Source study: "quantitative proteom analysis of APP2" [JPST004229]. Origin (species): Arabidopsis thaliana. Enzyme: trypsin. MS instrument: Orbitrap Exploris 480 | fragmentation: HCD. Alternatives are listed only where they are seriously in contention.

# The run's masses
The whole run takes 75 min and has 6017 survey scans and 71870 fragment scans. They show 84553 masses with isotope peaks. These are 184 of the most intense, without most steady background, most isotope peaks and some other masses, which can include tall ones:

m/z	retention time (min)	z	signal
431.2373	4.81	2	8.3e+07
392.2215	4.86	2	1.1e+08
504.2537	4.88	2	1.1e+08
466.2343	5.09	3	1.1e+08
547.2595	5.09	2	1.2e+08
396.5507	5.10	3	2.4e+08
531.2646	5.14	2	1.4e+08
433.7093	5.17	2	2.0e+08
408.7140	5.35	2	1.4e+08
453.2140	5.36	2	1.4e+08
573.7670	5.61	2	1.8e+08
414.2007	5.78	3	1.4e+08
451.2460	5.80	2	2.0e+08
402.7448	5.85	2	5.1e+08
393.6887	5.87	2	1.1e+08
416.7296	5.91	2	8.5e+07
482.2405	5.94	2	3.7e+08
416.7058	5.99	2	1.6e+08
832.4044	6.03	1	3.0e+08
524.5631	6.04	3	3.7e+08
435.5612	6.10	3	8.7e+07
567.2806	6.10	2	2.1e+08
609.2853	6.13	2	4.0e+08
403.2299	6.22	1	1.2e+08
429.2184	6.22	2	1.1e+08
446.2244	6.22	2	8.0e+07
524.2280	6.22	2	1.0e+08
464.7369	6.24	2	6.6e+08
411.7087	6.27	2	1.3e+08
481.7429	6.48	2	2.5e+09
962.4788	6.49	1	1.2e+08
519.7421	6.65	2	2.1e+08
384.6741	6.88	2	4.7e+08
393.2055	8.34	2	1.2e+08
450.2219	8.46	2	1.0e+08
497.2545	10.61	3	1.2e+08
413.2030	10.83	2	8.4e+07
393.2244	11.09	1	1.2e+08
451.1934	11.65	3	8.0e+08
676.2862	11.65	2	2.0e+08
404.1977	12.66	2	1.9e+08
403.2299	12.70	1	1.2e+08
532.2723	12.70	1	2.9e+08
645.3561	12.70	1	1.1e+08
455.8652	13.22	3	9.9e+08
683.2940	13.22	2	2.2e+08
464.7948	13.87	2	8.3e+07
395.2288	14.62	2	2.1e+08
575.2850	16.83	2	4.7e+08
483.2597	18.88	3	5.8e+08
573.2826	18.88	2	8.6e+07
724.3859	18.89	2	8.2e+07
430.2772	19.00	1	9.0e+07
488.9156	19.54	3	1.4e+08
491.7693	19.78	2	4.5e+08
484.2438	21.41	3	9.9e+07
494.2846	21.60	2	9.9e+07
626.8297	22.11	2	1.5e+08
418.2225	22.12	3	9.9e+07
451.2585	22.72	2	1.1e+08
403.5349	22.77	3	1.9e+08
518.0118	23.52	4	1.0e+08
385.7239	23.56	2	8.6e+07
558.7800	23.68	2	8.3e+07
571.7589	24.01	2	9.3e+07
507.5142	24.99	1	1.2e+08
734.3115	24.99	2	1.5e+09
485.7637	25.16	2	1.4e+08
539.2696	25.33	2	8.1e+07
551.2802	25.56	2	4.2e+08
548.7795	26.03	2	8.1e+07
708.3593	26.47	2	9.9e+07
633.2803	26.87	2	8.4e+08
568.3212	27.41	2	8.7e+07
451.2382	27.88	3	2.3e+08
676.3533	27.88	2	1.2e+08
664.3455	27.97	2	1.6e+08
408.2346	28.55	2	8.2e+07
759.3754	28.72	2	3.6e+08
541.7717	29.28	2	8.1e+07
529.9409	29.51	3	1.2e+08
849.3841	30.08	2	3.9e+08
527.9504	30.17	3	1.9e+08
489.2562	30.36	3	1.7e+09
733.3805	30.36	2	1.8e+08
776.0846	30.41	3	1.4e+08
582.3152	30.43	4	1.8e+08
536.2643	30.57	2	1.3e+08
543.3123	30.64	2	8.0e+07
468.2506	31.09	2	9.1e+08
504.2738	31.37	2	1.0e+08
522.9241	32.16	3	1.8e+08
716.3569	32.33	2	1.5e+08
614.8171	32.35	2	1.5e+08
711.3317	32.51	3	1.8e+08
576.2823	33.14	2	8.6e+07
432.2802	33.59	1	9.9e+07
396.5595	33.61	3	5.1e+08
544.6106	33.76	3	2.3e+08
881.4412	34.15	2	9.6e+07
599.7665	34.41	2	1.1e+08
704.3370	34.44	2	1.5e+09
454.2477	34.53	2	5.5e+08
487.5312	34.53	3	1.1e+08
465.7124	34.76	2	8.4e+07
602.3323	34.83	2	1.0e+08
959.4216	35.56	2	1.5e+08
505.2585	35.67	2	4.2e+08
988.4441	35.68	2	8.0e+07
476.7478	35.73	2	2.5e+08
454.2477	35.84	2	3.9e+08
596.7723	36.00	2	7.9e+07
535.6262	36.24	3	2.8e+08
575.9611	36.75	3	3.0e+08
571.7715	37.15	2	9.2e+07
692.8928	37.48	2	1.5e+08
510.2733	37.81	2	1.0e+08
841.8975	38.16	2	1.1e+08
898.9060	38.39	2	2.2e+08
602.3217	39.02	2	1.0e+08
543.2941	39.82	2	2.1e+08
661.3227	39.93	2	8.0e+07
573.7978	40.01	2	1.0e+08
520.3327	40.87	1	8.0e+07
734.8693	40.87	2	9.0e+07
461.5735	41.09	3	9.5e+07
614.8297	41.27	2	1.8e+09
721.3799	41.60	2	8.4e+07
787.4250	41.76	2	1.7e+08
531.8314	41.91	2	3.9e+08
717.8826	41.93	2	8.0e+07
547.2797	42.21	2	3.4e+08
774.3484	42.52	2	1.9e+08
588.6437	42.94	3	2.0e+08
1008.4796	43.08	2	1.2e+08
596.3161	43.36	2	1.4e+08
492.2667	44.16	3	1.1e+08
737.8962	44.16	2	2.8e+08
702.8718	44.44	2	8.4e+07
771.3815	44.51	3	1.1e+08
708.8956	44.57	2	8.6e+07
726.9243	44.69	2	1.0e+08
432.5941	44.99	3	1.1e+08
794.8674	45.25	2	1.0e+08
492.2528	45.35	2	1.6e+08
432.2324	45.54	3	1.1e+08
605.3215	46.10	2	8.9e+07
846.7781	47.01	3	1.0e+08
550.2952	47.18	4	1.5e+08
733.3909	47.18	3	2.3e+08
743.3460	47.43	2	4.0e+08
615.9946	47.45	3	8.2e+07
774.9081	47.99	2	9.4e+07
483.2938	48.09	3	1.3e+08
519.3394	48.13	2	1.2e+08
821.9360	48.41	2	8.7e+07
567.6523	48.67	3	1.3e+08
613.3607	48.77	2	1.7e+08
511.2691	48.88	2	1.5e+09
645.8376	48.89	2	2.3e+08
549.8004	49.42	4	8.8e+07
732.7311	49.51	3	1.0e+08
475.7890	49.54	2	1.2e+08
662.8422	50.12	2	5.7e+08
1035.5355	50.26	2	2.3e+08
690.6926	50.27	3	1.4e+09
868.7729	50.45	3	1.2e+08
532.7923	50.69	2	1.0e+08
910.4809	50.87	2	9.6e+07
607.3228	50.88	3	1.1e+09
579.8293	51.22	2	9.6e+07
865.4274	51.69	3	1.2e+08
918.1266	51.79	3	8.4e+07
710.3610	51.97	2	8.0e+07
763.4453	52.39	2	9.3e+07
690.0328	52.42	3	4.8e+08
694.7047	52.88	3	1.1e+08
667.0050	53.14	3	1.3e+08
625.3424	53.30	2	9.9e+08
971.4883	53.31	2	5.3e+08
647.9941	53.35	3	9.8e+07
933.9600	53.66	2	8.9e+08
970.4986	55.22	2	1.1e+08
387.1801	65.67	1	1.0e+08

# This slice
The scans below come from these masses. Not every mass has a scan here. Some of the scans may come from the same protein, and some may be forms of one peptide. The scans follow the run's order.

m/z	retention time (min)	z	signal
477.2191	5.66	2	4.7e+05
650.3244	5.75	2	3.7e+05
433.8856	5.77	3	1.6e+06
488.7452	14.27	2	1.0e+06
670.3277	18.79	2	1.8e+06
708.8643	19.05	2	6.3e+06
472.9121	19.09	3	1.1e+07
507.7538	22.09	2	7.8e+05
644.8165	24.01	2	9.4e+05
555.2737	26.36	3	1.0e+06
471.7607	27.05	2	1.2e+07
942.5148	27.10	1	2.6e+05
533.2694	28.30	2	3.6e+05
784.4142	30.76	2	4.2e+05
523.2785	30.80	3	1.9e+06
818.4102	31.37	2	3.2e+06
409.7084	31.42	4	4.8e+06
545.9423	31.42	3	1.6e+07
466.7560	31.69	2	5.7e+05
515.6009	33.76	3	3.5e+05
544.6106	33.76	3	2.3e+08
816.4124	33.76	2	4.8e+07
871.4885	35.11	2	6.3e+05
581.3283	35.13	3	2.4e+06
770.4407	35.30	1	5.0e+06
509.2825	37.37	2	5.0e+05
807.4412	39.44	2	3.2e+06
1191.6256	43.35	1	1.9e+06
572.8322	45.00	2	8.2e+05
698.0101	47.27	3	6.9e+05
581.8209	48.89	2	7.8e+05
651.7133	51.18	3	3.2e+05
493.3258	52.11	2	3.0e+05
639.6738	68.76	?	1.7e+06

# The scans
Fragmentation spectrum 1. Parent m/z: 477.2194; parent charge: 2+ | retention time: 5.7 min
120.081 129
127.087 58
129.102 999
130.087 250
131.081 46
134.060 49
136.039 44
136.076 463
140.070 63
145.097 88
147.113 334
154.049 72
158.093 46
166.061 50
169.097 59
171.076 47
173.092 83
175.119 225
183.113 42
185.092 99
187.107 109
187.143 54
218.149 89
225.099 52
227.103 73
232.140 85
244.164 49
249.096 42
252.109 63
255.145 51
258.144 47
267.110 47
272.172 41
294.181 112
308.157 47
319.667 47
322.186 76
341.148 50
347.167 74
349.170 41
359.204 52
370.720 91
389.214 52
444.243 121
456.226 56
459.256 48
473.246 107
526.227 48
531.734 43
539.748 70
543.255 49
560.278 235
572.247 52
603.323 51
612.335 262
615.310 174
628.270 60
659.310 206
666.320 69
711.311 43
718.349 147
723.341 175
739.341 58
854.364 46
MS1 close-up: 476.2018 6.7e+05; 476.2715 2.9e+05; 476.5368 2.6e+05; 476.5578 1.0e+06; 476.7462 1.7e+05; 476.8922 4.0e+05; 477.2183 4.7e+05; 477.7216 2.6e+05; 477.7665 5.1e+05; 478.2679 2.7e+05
Ions assigned:
* 175.119 = y1 +R
* 272.172 = y2 +P
* 359.204 = y3 +S
* 473.246 = y4 +N
* 560.278 = y5 +S
* 723.341 = y6 +Y
* 158.093 = y1-NH3
* 255.145 = y2-NH3
* 543.255 = y5-NH3
* 136.076 = imm Y
Putative IDs:
* ETYSNSPR [99%]
Protein: Jasmonate-induced oxygenase 2 (JOX2, Q9FFF6)

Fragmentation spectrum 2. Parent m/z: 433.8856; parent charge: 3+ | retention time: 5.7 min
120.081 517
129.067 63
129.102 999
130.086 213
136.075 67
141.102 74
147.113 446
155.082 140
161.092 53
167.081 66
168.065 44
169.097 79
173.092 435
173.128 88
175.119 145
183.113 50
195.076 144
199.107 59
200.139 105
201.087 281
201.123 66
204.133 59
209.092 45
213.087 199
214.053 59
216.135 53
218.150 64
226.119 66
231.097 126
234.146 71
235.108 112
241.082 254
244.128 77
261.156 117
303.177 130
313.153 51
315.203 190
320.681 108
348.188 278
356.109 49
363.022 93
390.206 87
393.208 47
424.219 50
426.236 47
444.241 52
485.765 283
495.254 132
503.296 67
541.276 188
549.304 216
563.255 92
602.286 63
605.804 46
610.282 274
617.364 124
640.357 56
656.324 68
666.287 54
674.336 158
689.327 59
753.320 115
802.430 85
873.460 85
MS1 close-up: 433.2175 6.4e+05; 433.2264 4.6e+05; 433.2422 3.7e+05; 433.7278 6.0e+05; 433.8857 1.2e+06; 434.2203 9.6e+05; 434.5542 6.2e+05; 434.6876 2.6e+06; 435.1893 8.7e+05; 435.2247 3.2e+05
Ions assigned:
* 147.113 = y1 +K
* 218.150 = y2 +A
* 315.203 = y3 +P
* 444.241 = y4 +E
* 674.336 = y6 +TE
* 802.430 = y7 +K
* 873.460 = y8 +A
* 485.765 = y9^2+ +P
* 201.087 = b2 +AE
* 129.102 = y1-H2O
* 130.086 = y1-NH3
* 200.139 = y2-H2O
* 201.123 = y2-NH3
* 426.236 = y4-H2O
* 656.324 = y6-H2O
* 393.208 = y7-NH3^2+
* 541.276 = y10-H2O^2+
* 605.804 = y11-H2O^2+
* 173.092 = a2
Putative IDs:
* AEEPAKTEEPAK [99%]
Protein: Plasma membrane-associated cation-binding protein 1 (PCAP1, Q96262)

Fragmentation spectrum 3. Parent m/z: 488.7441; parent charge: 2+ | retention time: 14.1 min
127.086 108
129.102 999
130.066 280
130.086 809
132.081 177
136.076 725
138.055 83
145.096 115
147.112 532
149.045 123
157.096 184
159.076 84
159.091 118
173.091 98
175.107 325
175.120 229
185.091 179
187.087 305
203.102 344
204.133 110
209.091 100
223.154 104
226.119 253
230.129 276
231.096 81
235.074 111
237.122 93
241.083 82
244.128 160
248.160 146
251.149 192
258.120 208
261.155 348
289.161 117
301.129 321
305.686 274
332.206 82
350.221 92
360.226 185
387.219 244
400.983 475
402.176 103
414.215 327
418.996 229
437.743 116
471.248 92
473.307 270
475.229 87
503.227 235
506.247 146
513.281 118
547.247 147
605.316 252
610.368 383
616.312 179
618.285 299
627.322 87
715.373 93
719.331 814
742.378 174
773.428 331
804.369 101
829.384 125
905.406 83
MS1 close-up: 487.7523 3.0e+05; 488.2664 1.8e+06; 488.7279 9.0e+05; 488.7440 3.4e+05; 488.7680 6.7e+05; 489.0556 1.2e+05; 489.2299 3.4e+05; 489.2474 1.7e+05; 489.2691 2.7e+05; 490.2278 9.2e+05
Ions assigned:
* 147.112 = y1 +K
* 248.160 = y2 +T
* 506.247 = y4 +EE
* 605.316 = y5 +V
* 471.248 = b4
* 129.102 = y1-H2O
* 130.086 = y1-NH3
* 241.083 = b2-H2O
* 231.096 = a2
Putative IDs:
* EEIVEETK [90%]
Protein: Plasma membrane-associated cation-binding protein 1 (PCAP1, Q96262)

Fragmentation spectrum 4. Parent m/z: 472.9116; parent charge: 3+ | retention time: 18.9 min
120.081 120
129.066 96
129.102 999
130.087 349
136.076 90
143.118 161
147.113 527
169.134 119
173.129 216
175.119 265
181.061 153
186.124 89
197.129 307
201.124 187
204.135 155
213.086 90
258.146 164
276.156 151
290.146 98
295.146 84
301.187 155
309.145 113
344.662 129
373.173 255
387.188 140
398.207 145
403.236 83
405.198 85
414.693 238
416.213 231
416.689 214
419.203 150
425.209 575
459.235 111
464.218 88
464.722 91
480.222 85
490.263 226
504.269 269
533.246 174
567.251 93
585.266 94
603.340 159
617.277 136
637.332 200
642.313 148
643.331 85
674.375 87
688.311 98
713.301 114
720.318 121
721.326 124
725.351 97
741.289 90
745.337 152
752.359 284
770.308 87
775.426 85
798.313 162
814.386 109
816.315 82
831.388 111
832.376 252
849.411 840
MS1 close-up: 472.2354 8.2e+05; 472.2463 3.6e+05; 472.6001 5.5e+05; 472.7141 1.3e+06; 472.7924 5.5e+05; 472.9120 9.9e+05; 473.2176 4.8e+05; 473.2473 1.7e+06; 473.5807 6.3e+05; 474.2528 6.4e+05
Ions assigned:
* 147.113 = y1 +K
* 276.156 = y2 +E
* 405.198 = y3 +E
* 504.269 = y4 +V
* 603.340 = y5 +V
* 674.375 = y6 +A
* 775.426 = y7 +T
* 186.124 = b2 +KG
* 416.213 = b4 +ET
* 642.313 = b6 +PE
* 814.386 = b8 +TA
* 129.102 = y1-H2O
* 130.087 = y1-NH3
* 258.146 = y2-H2O
* 387.188 = y3-H2O
* 398.207 = b4-H2O
* 725.351 = b7-H2O
Putative IDs:
* KGETPETAVVEEK [99%]
Protein: Plasma membrane-associated cation-binding protein 1 (PCAP1, Q96262)

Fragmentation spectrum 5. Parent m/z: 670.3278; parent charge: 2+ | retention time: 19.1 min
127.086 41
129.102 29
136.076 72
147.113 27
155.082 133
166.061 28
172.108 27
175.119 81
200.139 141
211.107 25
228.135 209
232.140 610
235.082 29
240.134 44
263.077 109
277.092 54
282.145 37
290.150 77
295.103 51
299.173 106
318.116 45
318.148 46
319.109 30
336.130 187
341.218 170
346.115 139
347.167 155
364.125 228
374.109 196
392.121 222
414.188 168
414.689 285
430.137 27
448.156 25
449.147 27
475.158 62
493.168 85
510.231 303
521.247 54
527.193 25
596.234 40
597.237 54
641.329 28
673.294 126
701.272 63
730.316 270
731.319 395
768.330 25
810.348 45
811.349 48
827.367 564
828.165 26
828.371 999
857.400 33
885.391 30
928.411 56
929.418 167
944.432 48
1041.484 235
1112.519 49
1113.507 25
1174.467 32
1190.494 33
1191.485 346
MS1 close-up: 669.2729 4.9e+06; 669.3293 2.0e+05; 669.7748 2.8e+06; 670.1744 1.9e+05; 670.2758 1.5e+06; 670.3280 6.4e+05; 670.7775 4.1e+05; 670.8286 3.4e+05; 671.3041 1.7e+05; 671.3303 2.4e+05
Ions assigned:
* 147.113 = y1 +K
* 341.218 = y3 +PP
* 641.329 = y7
* 857.400 = y9 +SE
* 944.432 = y10 +S
* 1041.484 = y11 +P
* 521.247 = y11^2+
* 1112.519 = y12 +A
* 228.135 = b2 +NL
* 299.173 = b3 +A
* 129.102 = y1-H2O
* 211.107 = b2-NH3
* 282.145 = b3-NH3
* 200.139 = a2
Putative IDs:
* NLAPSSEGGGEPPK [90%]
Protein: Superoxide dismutase [Mn] 1, mitochondrial (MSD1, O81235)

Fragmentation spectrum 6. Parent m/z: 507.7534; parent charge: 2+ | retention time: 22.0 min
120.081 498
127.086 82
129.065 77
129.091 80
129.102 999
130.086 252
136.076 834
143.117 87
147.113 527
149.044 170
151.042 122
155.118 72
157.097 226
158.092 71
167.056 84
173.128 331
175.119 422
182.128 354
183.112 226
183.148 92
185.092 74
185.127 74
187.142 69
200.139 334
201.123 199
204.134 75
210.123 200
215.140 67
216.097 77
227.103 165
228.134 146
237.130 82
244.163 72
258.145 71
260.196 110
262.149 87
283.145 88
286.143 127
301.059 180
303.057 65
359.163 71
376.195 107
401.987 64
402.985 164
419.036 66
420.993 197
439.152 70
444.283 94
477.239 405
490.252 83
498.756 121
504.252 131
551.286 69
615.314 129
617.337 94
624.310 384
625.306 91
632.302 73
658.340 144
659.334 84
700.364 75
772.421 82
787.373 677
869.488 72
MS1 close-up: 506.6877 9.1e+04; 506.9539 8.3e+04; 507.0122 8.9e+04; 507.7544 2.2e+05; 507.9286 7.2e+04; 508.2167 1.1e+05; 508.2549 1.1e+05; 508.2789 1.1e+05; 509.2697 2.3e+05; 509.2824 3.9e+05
Ions assigned:
* 175.119 = y1 +R
* 262.149 = y2 +S
* 376.195 = y3 +N
* 477.239 = y4 +T
* 624.310 = y5 +F
* 787.373 = y6 +Y
* 228.134 = b2 +QV
* 158.092 = y1-NH3
* 359.163 = y3-NH3
* 210.123 = b2-H2O
* 200.139 = a2
* 120.081 = imm F
* 136.076 = imm Y
Putative IDs:
* QVYFTNSR [99%]
Protein: Leucine-rich repeat (LRR) family protein (At1g33600, Q9FW48)

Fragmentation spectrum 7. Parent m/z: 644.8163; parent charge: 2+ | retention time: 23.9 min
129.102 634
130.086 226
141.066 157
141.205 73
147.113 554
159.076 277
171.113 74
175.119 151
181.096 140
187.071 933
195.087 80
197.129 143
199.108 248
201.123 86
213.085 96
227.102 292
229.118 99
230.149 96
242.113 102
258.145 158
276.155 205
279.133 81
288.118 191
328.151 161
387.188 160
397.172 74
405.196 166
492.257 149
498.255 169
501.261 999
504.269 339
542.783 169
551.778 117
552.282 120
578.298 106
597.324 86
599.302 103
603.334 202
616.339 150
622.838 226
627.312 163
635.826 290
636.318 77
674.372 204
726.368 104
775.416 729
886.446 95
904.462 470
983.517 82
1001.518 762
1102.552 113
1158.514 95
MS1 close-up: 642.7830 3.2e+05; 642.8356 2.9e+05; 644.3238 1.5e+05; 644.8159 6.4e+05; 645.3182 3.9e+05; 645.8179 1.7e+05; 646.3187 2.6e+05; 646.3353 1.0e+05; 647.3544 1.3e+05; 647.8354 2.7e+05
Compared with scan 4, this peptide measures about 128.09 Da lighter. Shared peaks include scan 4's y1, y2, y3, y4, y5, y6 and y7. Moved by the same mass: scan 4's b4 to 288.118 (b3 here).
Ions assigned:
* 147.113 = y1 +K
* 276.155 = y2 +E
* 405.196 = y3 +E
* 504.269 = y4 +V
* 603.334 = y5 +V
* 674.372 = y6 +A
* 775.416 = y7 +T
* 904.462 = y8 +E
* 1001.518 = y9 +P
* 501.261 = y9^2+
* 1102.552 = y10 +T
* 187.071 = b2 +GE
* 288.118 = b3 +T
* 129.102 = y1-H2O
* 130.086 = y1-NH3
* 258.145 = y2-H2O
* 387.188 = y3-H2O
* 886.446 = y8-H2O
* 492.257 = y9-H2O^2+
* 542.783 = y10-H2O^2+
* 159.076 = a2
* 171.113 = internal-AV
* 181.096 = internal-TP-H2O
* 199.108 = internal-TP
* 201.123 = internal-VE-CO
* 227.102 = internal-PE
* 229.118 = internal-VE
* 328.151 = internal-ETP
* 498.255 = internal-PETAV
* 597.324 = internal-PETAVV
Putative IDs:
* GETPETAVVEEK [99%]
Protein: Plasma membrane-associated cation-binding protein 1 (PCAP1, Q96262)

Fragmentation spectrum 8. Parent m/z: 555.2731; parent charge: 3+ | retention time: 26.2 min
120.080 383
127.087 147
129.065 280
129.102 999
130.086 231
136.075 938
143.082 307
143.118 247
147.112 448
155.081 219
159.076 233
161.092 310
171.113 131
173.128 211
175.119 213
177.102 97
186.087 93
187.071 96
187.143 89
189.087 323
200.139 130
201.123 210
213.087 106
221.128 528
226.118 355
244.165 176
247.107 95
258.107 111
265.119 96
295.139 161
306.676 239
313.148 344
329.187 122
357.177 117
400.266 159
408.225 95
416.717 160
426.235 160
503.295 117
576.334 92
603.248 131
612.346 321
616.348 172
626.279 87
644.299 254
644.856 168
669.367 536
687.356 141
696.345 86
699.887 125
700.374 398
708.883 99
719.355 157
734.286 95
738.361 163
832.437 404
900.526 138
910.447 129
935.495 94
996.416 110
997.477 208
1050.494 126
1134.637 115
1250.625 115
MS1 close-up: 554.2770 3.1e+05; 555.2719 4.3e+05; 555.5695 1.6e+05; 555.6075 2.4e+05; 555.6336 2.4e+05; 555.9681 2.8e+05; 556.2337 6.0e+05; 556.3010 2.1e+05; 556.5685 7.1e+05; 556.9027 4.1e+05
Ions assigned:
* 147.112 = y1 +K
* 244.165 = y2 +P
* 400.266 = y3 +R
* 612.346 = y5 +PD
* 306.676 = y5^2+
* 669.367 = y6 +G
* 832.437 = y7 +Y
* 416.717 = y7^2+
* 1050.494 = y8 +W[Dioxidation]
* 1250.625 = y10 +SI
* 738.361 = y12^2+ +PQ
* 189.087 = b2 +ST
* 129.102 = y1-H2O
* 130.086 = y1-NH3
* 161.092 = a2
* 295.139 = internal-PQS-H2O
* 313.148 = internal-PQS
* 426.235 = internal-PQSI
* 644.299 = internal-PQSIW[Dioxidation]
* 136.075 = imm Y
Putative IDs:
* STPQSIW[Dioxidation]YGPDRPK [90%]
Protein: Chlorophyll a-b binding protein 2.4, chloroplastic (LHCB2.4, Q9XF87) (or a close relative)

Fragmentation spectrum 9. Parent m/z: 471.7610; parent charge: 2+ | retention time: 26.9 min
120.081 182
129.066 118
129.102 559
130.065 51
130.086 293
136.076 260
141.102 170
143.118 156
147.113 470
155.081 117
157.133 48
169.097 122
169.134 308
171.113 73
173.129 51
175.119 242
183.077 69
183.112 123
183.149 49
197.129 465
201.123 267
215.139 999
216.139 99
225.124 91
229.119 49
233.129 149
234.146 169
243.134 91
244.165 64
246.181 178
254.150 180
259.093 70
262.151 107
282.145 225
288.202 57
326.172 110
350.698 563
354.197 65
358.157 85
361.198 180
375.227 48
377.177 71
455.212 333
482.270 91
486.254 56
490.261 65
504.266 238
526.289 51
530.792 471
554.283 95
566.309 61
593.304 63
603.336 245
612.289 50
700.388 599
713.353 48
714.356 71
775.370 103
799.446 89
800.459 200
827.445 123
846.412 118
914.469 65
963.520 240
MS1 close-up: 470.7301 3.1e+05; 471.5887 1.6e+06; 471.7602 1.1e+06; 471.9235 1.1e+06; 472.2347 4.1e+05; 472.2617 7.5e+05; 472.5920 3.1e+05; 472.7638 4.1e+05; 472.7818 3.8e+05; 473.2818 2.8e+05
Ions assigned:
* 147.113 = y1 +K
* 246.181 = y2 +V
* 375.227 = y3 +E
* 504.266 = y4 +E
* 603.336 = y5 +V
* 700.388 = y6 +P
* 350.698 = y6^2+
* 243.134 = b2 +EI
* 129.102 = y1-H2O
* 130.086 = y1-NH3
* 486.254 = y4-H2O
* 225.124 = b2-H2O
* 215.139 = a2
* 326.172 = internal-PVE
* 455.212 = internal-PVEE
* 554.283 = internal-PVEEV
Putative IDs:
* EIPVEEVK [99%]
Protein: Plasma membrane-associated cation-binding protein 1 (PCAP1, Q96262)

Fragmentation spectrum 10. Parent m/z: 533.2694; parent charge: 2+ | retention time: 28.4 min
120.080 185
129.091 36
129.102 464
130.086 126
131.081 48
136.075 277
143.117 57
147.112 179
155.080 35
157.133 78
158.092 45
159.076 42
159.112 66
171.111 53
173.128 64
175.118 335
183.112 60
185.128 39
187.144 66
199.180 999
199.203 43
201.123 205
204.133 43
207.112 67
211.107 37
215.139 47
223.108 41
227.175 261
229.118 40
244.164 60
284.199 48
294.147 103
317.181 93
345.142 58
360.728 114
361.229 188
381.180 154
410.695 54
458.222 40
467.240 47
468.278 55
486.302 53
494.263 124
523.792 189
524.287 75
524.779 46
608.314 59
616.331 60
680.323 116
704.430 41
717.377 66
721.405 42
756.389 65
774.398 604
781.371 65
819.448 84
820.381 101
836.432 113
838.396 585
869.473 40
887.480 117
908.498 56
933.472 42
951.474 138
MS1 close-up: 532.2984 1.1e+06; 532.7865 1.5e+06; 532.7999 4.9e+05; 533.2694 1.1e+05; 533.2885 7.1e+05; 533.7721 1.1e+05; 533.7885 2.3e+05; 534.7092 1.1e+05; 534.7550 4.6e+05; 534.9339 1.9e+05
Ions assigned:
* 175.118 = y1 +R
* 494.263 = y4 +FTA
* 608.314 = y5 +N
* 721.405 = y6 +L
* 836.432 = y7 +D
* 345.142 = b3 +TQD
* 458.222 = b4 +L
* 820.381 = b7 +NFT
* 158.092 = y1-NH3
* 120.080 = imm F
Putative IDs:
* TQDLNFTAR [80%]

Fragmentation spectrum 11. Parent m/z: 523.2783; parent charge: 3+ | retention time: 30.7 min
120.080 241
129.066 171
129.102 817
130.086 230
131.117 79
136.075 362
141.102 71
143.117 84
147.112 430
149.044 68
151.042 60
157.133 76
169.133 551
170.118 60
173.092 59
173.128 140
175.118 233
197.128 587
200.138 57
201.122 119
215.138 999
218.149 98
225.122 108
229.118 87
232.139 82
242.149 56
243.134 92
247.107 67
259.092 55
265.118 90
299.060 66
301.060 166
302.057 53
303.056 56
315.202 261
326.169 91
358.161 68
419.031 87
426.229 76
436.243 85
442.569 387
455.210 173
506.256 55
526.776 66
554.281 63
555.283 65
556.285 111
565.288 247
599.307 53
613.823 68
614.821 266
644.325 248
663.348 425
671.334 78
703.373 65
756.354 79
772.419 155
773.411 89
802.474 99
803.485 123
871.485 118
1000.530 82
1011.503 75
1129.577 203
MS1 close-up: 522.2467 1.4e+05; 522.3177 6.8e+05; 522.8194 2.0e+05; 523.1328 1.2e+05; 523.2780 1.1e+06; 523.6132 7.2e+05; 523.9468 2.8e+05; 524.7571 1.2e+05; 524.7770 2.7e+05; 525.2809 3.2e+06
Relative to scan 9, this peptide measures about 625.31 Da heavier. The peaks in common include that scan's b2 and y1. Moved by the same mass, divided by the ion's charge: that scan's y2 to 871.485 (y8 here), y3 to 1000.530 (y9 here), y4 to 1129.577 (y10 here), y6^2+ to 663.348 (y12^2+ here).
Ions assigned:
* 147.112 = y1 +K
* 218.149 = y2 +A
* 315.202 = y3 +P
* 644.325 = y6 +AEE
* 772.419 = y7 +K
* 871.485 = y8 +V
* 436.243 = y8^2+
* 1000.530 = y9 +E
* 1129.577 = y10 +E
* 565.288 = y10^2+
* 614.821 = y11^2+ +V
* 663.348 = y12^2+ +P
* 442.569 = y12^3+
* 243.134 = b2 +EI
* 129.102 = y1-H2O
* 130.086 = y1-NH3
* 200.138 = y2-H2O
* 201.122 = y2-NH3
* 426.229 = y4-H2O
* 555.283 = y5-H2O
* 556.285 = y10-H2O^2+
* 225.122 = b2-H2O
* 554.281 = b10-NH3^2+
* 215.138 = a2
* 169.133 = internal-PV-CO
* 197.128 = internal-PV
* 229.118 = internal-VE
* 259.092 = internal-EE
* 326.169 = internal-PVE
* 358.161 = internal-VEE
* 455.210 = internal-PVEE
Putative IDs:
* EIPVEEVKAEEPAK [99%]
Protein: Plasma membrane-associated cation-binding protein 1 (PCAP1, Q96262)

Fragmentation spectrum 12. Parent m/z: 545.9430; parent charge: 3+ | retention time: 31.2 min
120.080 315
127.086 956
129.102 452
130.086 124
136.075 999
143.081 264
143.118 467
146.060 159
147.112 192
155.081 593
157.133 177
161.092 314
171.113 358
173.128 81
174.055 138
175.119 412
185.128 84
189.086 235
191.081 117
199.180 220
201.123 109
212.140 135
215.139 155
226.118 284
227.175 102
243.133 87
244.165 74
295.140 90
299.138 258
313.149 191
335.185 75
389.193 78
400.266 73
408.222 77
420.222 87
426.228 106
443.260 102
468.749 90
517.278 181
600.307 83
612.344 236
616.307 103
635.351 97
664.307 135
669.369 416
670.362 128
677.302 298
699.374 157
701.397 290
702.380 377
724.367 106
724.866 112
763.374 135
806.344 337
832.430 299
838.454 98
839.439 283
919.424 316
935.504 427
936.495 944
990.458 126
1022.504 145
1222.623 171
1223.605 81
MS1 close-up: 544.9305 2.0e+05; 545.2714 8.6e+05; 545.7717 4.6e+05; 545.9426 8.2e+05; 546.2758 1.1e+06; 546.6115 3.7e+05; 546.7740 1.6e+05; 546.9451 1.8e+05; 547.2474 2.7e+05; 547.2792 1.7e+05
Against scan 8, this peptide measures about 27.99 Da lighter. The peaks in common include scan 8's b2, y1, y2, y3, y5, y6 and y7. Moved by the same mass, divided by the ion's charge: scan 8's y8 to 1022.504, y10 to 1222.623, y12^2+ to 724.367.
Ions assigned:
* 147.112 = y1 +K
* 244.165 = y2 +P
* 400.266 = y3 +R
* 612.344 = y5 +PD
* 669.369 = y6 +G
* 335.185 = y6^2+
* 832.430 = y7 +Y
* 1022.504 = y8 +W[Trp->Kynurenin]
* 1222.623 = y10 +SI
* 724.367 = y12^2+ +PQ
* 189.086 = b2 +ST
* 129.102 = y1-H2O
* 130.086 = y1-NH3
* 161.092 = a2
* 295.140 = internal-PQS-H2O
* 313.149 = internal-PQS
* 616.307 = internal-PQSIW[Trp->Kynurenin]
* 136.075 = imm Y
* 724.866 = y12^2+ isotope
Putative IDs:
* STPQSIW[Trp->Kynurenin]YGPDRPK [90%]
Protein: Chlorophyll a-b binding protein 2.4, chloroplastic (LHCB2.4, Q9XF87) (or a close relative)

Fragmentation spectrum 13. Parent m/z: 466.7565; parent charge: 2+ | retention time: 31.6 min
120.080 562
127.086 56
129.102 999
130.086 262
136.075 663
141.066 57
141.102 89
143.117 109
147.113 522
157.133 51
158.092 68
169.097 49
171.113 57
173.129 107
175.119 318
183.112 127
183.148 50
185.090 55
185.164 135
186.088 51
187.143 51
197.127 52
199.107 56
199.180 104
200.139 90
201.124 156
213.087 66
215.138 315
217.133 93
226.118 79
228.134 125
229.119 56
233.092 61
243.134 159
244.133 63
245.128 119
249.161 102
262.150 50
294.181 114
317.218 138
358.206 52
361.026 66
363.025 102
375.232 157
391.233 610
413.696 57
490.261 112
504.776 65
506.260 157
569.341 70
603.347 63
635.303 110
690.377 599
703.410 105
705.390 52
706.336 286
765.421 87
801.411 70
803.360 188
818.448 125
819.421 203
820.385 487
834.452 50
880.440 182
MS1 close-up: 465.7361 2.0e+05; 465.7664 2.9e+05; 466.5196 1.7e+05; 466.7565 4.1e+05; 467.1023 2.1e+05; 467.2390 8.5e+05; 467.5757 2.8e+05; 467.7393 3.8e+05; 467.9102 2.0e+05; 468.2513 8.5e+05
Ions assigned:
* 175.119 = y1 +R
* 262.150 = y2 +S
* 375.232 = y3 +L
* 490.261 = y4 +D
* 603.347 = y5 +L
* 690.377 = y6 +S
* 819.421 = y7 +E
* 243.134 = b2 +LE
* 158.092 = y1-NH3
* 358.206 = y3-NH3
* 801.411 = y7-H2O
* 215.138 = a2
Putative IDs:
* LESLDLSR [99%]
Protein: Leucine-rich repeat (LRR) family protein (At1g33600, Q9FW48) (or a close relative)

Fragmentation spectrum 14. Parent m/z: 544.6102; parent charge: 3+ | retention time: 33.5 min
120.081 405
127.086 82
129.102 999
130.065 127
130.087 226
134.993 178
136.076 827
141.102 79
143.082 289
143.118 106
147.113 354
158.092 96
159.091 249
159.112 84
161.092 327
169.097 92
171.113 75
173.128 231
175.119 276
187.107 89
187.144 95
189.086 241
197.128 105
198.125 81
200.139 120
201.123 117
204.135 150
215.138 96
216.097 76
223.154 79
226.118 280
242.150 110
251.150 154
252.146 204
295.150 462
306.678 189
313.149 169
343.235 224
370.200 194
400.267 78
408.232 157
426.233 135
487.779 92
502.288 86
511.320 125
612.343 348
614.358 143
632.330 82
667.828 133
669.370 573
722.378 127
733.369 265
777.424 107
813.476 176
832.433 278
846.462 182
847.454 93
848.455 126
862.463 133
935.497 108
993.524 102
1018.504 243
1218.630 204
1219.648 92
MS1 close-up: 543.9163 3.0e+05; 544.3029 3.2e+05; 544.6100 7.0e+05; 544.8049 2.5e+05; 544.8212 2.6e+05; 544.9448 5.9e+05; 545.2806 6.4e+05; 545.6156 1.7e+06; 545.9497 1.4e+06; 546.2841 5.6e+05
Compared with scan 12, this peptide measures about 4.00 Da lighter. Recurring here: that scan's b2, y1, y3, y5, y6 and y7. Shifted by that mass, divided by the ion's charge: scan 12's y8 to 1018.504, y10 to 1218.630, y12^2+ to 722.378.
Ions assigned:
* 147.113 = y1 +K
* 400.267 = y3 +RP
* 612.343 = y5 +PD
* 306.678 = y5^2+
* 669.370 = y6 +G
* 832.433 = y7 +Y
* 1018.504 = y8 +W
* 1218.630 = y10 +SI
* 722.378 = y12^2+ +PQ
* 189.086 = b2 +ST
* 129.102 = y1-H2O
* 130.087 = y1-NH3
* 161.092 = a2
* 313.149 = internal-PQS
* 426.233 = internal-PQSI
* 136.076 = imm Y
* 159.091 = imm W
Putative IDs:
* STPQSIWYGPDRPK [99%]
Protein: Chlorophyll a-b binding protein 2.4, chloroplastic (LHCB2.4, Q9XF87) (or a close relative)
Another precursor seems to contribute: AGIITEELNK [z=2] - b3 242.150, y5 632.330, y6 733.369, y7 846.462

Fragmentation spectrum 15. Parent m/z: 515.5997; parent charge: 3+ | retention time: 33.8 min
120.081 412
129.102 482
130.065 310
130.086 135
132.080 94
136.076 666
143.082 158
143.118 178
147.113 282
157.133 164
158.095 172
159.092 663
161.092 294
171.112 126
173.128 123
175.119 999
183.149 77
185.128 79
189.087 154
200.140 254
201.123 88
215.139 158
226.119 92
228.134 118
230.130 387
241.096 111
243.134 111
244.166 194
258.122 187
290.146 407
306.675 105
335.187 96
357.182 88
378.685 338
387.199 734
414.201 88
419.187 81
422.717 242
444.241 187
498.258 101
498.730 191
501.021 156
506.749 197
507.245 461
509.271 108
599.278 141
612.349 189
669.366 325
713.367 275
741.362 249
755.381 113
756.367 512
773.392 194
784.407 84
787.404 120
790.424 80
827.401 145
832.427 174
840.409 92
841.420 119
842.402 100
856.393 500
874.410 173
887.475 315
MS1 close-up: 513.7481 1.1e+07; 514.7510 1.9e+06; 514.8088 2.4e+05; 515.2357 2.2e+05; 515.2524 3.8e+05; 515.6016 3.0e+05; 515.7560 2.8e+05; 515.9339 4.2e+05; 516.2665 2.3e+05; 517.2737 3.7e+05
Against scan 14, this peptide measures about 87.03 Da lighter. The two peak together, so the shorter may have broken off the longer in the ion source. The peaks in common include that scan's y1, y5, y5^2+, y6 and y7.
Ions assigned:
* 147.113 = y1 +K
* 244.166 = y2 +P
* 612.349 = y5 +PDR
* 306.675 = y5^2+
* 669.366 = y6 +G
* 335.187 = y6^2+
* 832.427 = y7 +Y
* 414.201 = b4
* 713.367 = b6 +IW
* 129.102 = y1-H2O
* 130.086 = y1-NH3
* 498.258 = y4-NH3
* 509.271 = b5-H2O
* 171.112 = a2
* 387.199 = internal-SIW
* 136.076 = imm Y
* 159.092 = imm W
Putative IDs:
* TPQSIWYGPDRPK [99%]
Protein: Chlorophyll a-b binding protein 2.4, chloroplastic (LHCB2.4, Q9XF87) (or a close relative)

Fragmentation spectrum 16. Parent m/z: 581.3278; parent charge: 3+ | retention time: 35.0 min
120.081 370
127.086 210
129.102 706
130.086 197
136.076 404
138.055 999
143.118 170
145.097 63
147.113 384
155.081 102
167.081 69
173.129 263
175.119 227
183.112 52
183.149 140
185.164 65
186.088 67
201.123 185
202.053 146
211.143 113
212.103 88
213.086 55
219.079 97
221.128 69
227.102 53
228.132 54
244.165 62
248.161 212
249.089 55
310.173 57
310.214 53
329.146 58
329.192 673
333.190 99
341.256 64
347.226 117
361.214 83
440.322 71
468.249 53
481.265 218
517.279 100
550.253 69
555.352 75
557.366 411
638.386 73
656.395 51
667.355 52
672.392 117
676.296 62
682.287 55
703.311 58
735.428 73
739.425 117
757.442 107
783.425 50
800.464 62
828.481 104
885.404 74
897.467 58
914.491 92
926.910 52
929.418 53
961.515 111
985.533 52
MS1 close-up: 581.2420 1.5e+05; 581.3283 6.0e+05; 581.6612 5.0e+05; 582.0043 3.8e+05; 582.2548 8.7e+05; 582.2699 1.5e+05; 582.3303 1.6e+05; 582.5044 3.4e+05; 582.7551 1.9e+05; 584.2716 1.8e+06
Ions assigned:
* 147.113 = y1 +K
* 248.161 = y2 +T
* 347.226 = y3 +V
* 557.366 = y5 +PL
* 672.392 = y6 +D
* 914.491 = y8 +NQ
* 985.533 = y9 +A
* 341.256 = b3 +KLV
* 440.322 = b4 +V
* 555.352 = b5 +D
* 656.395 = b6 +T
* 757.442 = b7 +T
* 828.481 = b8 +A
* 129.102 = y1-H2O
* 130.086 = y1-NH3
* 783.425 = y7-NH3
* 897.467 = y8-NH3
* 638.386 = b6-H2O
* 739.425 = b7-H2O
* 310.214 = internal-PLV
Putative IDs:
* KLVVDTTANQDPLVTK [99%]
Protein: Superoxide dismutase [Mn] 1, mitochondrial (MSD1, O81235)

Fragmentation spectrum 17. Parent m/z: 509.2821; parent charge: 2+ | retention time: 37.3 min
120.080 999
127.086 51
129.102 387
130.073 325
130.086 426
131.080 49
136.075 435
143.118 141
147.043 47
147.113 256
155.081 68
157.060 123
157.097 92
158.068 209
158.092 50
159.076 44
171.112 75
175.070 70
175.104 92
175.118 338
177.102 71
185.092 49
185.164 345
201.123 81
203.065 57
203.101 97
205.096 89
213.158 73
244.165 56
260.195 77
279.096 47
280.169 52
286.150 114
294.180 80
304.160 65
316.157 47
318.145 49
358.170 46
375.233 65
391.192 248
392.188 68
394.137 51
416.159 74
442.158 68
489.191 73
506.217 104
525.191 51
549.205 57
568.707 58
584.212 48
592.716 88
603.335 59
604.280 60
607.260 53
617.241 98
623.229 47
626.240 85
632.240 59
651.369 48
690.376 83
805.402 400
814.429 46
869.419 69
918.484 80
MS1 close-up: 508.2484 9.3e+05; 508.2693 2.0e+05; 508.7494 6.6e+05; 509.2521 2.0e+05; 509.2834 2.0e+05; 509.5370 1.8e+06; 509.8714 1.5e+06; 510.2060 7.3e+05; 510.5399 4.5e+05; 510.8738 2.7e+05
Ions assigned:
* 175.118 = y1 +R
* 375.233 = y3 +LS
* 690.376 = y6 +SLD
* 805.402 = y7 +D
* 918.484 = y8 +L
* 213.158 = b2 +VL
* 158.092 = y1-NH3
* 185.164 = a2
Putative IDs:
* VLDSLDLSR [99%]
Protein: Leucine-rich repeat (LRR) family protein (At1g33600, Q9FW48)

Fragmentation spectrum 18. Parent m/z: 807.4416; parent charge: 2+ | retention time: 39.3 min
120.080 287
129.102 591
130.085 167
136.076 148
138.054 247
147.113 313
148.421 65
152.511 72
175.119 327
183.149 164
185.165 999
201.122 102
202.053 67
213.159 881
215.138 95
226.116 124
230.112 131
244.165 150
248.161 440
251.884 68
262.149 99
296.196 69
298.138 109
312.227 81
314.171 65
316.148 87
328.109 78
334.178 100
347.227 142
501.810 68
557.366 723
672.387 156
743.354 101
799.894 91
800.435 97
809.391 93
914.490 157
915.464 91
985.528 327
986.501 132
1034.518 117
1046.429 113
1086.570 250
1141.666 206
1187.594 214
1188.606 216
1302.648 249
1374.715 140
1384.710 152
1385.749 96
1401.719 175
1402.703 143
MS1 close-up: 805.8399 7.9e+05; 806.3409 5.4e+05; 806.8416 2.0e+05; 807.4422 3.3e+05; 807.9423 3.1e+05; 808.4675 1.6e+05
Compared with scan 16, this peptide measures about 128.09 Da lighter. The peaks in common include that scan's y1, y2, y3, y5, y6, y8 and y9. Shifted by that mass: scan 16's b3 to 213.159 (b2 here), b4 to 312.227 (b3 here).
Ions assigned:
* 147.113 = y1 +K
* 248.161 = y2 +T
* 347.227 = y3 +V
* 557.366 = y5 +PL
* 672.387 = y6 +D
* 914.490 = y8 +NQ
* 985.528 = y9 +A
* 1086.570 = y10 +T
* 1302.648 = y12 +DT
* 1401.719 = y13 +V
* 213.159 = b2 +LV
* 312.227 = b3 +V
* 129.102 = y1-H2O
* 130.085 = y1-NH3
* 185.165 = a2
* 201.122 = internal-VT
* 298.138 = internal-VDT-H2O
* 314.171 = internal-VVD
* 316.148 = internal-VDT
Putative IDs:
* LVVDTTANQDPLVTK [99%]
Protein: Superoxide dismutase [Mn] 1, mitochondrial (MSD1, O81235)

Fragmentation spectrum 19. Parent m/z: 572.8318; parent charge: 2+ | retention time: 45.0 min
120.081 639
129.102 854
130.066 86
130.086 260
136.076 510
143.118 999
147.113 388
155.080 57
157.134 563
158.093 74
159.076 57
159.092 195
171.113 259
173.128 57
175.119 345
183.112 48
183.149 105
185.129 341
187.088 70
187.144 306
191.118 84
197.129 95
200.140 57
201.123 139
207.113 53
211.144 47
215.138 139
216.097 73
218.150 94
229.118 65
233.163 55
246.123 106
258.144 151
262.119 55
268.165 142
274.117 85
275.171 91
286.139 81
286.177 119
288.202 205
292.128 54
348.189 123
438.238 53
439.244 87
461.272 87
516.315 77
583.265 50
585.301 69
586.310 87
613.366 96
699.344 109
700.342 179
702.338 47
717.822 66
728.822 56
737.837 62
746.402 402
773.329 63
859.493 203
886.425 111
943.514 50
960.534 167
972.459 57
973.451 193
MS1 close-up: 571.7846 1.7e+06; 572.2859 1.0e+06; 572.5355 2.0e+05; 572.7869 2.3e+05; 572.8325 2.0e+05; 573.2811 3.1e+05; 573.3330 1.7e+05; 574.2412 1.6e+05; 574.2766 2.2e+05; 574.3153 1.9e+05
Ions assigned:
* 147.113 = y1 +K
* 348.189 = y3 +NS
* 461.272 = y4 +L
* 746.402 = y7 +GEV
* 859.493 = y8 +L
* 960.534 = y9 +T
* 185.129 = b2 +AI
* 286.177 = b3 +T
* 129.102 = y1-H2O
* 130.086 = y1-NH3
* 943.514 = y9-NH3
* 268.165 = b3-H2O
* 157.134 = a2
* 286.139 = internal-GEV
Putative IDs:
* AITLGEVLNSK [99%]
Protein: Selenoprotein O (AXX17_At5g12450, A0A178U9F5)

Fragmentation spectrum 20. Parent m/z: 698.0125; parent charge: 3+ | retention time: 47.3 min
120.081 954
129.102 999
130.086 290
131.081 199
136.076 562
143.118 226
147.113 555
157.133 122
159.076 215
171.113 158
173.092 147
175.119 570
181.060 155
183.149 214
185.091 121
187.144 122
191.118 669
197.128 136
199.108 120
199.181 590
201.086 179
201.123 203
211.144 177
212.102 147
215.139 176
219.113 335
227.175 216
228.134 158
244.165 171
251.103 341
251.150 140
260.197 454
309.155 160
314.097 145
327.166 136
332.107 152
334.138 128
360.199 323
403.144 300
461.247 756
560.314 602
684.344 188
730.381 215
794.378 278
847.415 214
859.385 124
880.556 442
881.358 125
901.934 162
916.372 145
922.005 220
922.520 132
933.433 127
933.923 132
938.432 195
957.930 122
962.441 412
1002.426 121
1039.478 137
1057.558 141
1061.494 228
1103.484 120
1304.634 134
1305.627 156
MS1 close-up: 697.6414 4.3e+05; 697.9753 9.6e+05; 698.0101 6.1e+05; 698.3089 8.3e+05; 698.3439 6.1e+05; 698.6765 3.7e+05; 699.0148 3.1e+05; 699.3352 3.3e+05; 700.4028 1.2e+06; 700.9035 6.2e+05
Ions assigned:
* 175.119 = y1 +R
* 684.344 = y5
* 847.415 = y6 +Y
* 962.441 = y7 +D
* 1061.494 = y8 +V
* 1304.634 = y10 +DK
* 933.433 = y15^2+
* 227.175 = b2 +LL
* 199.181 = a2
* 120.081 = imm F
* 136.076 = imm Y
* 1305.627 = y10 isotope
Putative IDs:
* LLNNM[Oxidation]SVDKVDYTNFFR [90%]
Protein: Selenoprotein O (AXX17_At5g12450, A0A178U9F5)

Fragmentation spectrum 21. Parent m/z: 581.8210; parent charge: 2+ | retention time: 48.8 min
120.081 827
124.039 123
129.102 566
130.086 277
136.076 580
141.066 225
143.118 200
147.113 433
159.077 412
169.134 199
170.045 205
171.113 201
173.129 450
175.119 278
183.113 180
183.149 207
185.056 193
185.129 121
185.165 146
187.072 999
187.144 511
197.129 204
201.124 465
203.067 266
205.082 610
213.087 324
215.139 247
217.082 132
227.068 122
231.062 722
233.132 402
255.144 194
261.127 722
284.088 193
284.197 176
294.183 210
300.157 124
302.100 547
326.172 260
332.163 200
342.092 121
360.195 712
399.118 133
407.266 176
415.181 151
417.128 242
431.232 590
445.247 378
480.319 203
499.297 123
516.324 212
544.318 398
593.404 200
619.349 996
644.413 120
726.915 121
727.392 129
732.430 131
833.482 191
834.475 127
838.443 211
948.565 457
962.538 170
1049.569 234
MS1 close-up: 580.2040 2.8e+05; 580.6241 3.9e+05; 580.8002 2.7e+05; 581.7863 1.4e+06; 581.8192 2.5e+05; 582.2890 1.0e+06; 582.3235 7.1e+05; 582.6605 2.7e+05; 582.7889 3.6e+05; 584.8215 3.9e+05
Ions assigned:
* 147.113 = y1 +K
* 294.183 = y2 +F
* 407.266 = y3 +I
* 619.349 = y5 +PD
* 732.430 = y6 +I
* 833.482 = y7 +T
* 962.538 = y8 +E
* 1049.569 = y9 +S
* 201.124 = b2 +LS
* 129.102 = y1-H2O
* 130.086 = y1-NH3
* 183.113 = b2-H2O
* 173.129 = a2
* 326.172 = internal-IPD
* 120.081 = imm F
Putative IDs:
* LSETIPDIFK [99%]
Protein: Leucine-rich repeat (LRR) family protein (At1g33600, Q9FW48)

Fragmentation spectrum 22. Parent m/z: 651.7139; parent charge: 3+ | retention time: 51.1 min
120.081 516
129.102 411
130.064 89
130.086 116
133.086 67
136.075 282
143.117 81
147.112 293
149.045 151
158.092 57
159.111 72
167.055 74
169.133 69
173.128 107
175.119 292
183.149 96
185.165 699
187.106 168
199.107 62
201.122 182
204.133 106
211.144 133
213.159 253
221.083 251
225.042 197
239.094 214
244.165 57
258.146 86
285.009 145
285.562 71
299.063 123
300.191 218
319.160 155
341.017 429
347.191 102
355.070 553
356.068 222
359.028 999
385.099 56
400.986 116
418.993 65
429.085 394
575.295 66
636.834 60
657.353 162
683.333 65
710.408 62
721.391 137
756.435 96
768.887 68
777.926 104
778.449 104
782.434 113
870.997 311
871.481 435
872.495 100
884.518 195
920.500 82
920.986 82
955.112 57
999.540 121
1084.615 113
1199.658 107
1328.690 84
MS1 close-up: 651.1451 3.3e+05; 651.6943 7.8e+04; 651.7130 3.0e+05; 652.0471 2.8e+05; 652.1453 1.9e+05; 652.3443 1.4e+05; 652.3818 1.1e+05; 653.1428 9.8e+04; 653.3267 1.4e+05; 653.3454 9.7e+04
Ions assigned:
* 147.112 = y1 +K
* 347.191 = y3 +AE
* 657.353 = y6 +PNV
* 999.540 = y9 +KDV
* 1199.658 = y11 +SI
* 1328.690 = y12 +E
* 721.391 = y13^2+ +L
* 777.926 = y14^2+ +L
* 870.997 = y16^2+ +SV
* 213.159 = b2 +IV
* 300.191 = b3 +S
* 129.102 = y1-H2O
* 130.086 = y1-NH3
* 258.146 = y2-H2O
* 185.165 = a2
Putative IDs:
* IVSVLLESIKDVPNVAEK [98%]
Protein: Importin N-terminal domain-containing protein (AXX17_At3g08530, A0A178VBV4)

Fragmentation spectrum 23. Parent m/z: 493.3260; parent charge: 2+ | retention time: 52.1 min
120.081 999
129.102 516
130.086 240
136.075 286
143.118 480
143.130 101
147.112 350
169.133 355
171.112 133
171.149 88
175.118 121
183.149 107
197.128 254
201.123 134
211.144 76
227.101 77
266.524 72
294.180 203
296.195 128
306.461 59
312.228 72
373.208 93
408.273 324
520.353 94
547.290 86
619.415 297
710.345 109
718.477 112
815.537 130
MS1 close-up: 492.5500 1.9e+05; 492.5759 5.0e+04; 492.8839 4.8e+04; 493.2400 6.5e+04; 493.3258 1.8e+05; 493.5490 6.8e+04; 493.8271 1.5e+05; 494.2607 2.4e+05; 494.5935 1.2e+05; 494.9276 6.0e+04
Ions assigned:
* 147.112 = y1 +K
* 294.180 = y2 +F
* 520.353 = y4 +LL
* 619.415 = y5 +V
* 718.477 = y6 +V
* 815.537 = y7 +P
* 408.273 = y7^2+
* 171.112 = b2 +AV
* 129.102 = y1-H2O
* 130.086 = y1-NH3
* 143.118 = a2
* 169.133 = internal-VP-CO
* 197.128 = internal-VP
* 296.195 = internal-VPV
* 312.228 = internal-VVL
* 120.081 = imm F
Putative IDs:
* AVPVVLLFK [99%]
Protein: Thioredoxin M3, chloroplastic (GAT1, Q9SEU7)

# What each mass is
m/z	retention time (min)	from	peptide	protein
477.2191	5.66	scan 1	ETYSNSPR	JOX2
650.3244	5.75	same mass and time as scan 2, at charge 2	AEEPAKTEEPAK	PCAP1
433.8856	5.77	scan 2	AEEPAKTEEPAK	PCAP1
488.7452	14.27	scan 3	EEIVEETK	PCAP1
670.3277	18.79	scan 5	NLAPSSEGGGEPPK	MSD1
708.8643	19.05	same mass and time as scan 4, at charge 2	KGETPETAVVEEK	PCAP1
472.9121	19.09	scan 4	KGETPETAVVEEK	PCAP1
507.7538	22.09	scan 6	QVYFTNSR	Leucine-rich repeat (LRR) family protein (Q9FW48)
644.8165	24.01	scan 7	GETPETAVVEEK	PCAP1
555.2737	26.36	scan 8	STPQSIW[Dioxidation]YGPDRPK	LHCB2.4 (or a close relative)
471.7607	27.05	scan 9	EIPVEEVK	PCAP1
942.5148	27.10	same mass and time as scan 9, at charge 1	EIPVEEVK	PCAP1
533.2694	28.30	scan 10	TQDLNFTAR (uncertain)	-
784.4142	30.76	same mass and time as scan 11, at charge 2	EIPVEEVKAEEPAK	PCAP1
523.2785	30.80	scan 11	EIPVEEVKAEEPAK	PCAP1
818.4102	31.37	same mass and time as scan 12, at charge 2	STPQSIW[Trp->Kynurenin]YGPDRPK	LHCB2.4 (or a close relative)
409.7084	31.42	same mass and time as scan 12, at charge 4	STPQSIW[Trp->Kynurenin]YGPDRPK	LHCB2.4 (or a close relative)
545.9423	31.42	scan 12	STPQSIW[Trp->Kynurenin]YGPDRPK	LHCB2.4 (or a close relative)
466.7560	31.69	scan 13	LESLDLSR	Leucine-rich repeat (LRR) family protein (Q9FW48) (or a close relative)
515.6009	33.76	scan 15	TPQSIWYGPDRPK	LHCB2.4 (or a close relative)
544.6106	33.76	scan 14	STPQSIWYGPDRPK	LHCB2.4 (or a close relative)
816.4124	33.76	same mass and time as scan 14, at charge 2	STPQSIWYGPDRPK	LHCB2.4 (or a close relative)
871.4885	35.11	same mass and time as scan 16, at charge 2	KLVVDTTANQDPLVTK	MSD1
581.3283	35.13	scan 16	KLVVDTTANQDPLVTK	MSD1
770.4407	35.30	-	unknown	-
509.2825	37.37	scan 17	VLDSLDLSR	Leucine-rich repeat (LRR) family protein (Q9FW48)
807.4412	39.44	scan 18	LVVDTTANQDPLVTK	MSD1
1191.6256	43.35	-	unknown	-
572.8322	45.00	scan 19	AITLGEVLNSK	Selenoprotein O (A0A178U9F5)
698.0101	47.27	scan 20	LLNNM[Oxidation]SVDKVDYTNFFR	Selenoprotein O (A0A178U9F5)
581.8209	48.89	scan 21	LSETIPDIFK	Leucine-rich repeat (LRR) family protein (Q9FW48)
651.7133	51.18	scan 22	IVSVLLESIKDVPNVAEK	Importin N-terminal domain-containing protein (A0A178VBV4)
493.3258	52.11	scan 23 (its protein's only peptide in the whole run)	AVPVVLLFK	GAT1 (rests on one peptide)
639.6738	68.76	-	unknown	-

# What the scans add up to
- Scans 2, 3, 4, 7, 9 and 11: 6 peptides of Plasma membrane-associated cation-binding protein 1 (PCAP1, Q96262). These scans cover residues 138-157 and 166-186 of its 225 residues.
- Scans 5, 16 and 18: 3 peptides of Superoxide dismutase [Mn] 1, mitochondrial (MSD1, O81235). These scans cover residues 109-122 and 166-181 of its 231 residues.
- Scans 6, 13, 17 and 21: 4 peptides of Leucine-rich repeat (LRR) family protein (At1g33600, Q9FW48). These scans cover residues 130-137, 210-219, 272-280 and 417-424 of its 478 residues. 1 of the peptides could also come from a close relative.
- Scans 8, 12, 14 and 15: 2 peptides of Chlorophyll a-b binding protein 2.4, chloroplastic (LHCB2.4, Q9XF87). These scans cover residues 44-57 of its 266 residues. Each could also come from a close relative.
- Scans 19 and 20: 2 peptides of Selenoprotein O (AXX17_At5g12450, A0A178U9F5). These scans cover residues 197-207 and 488-504 of its 633 residues.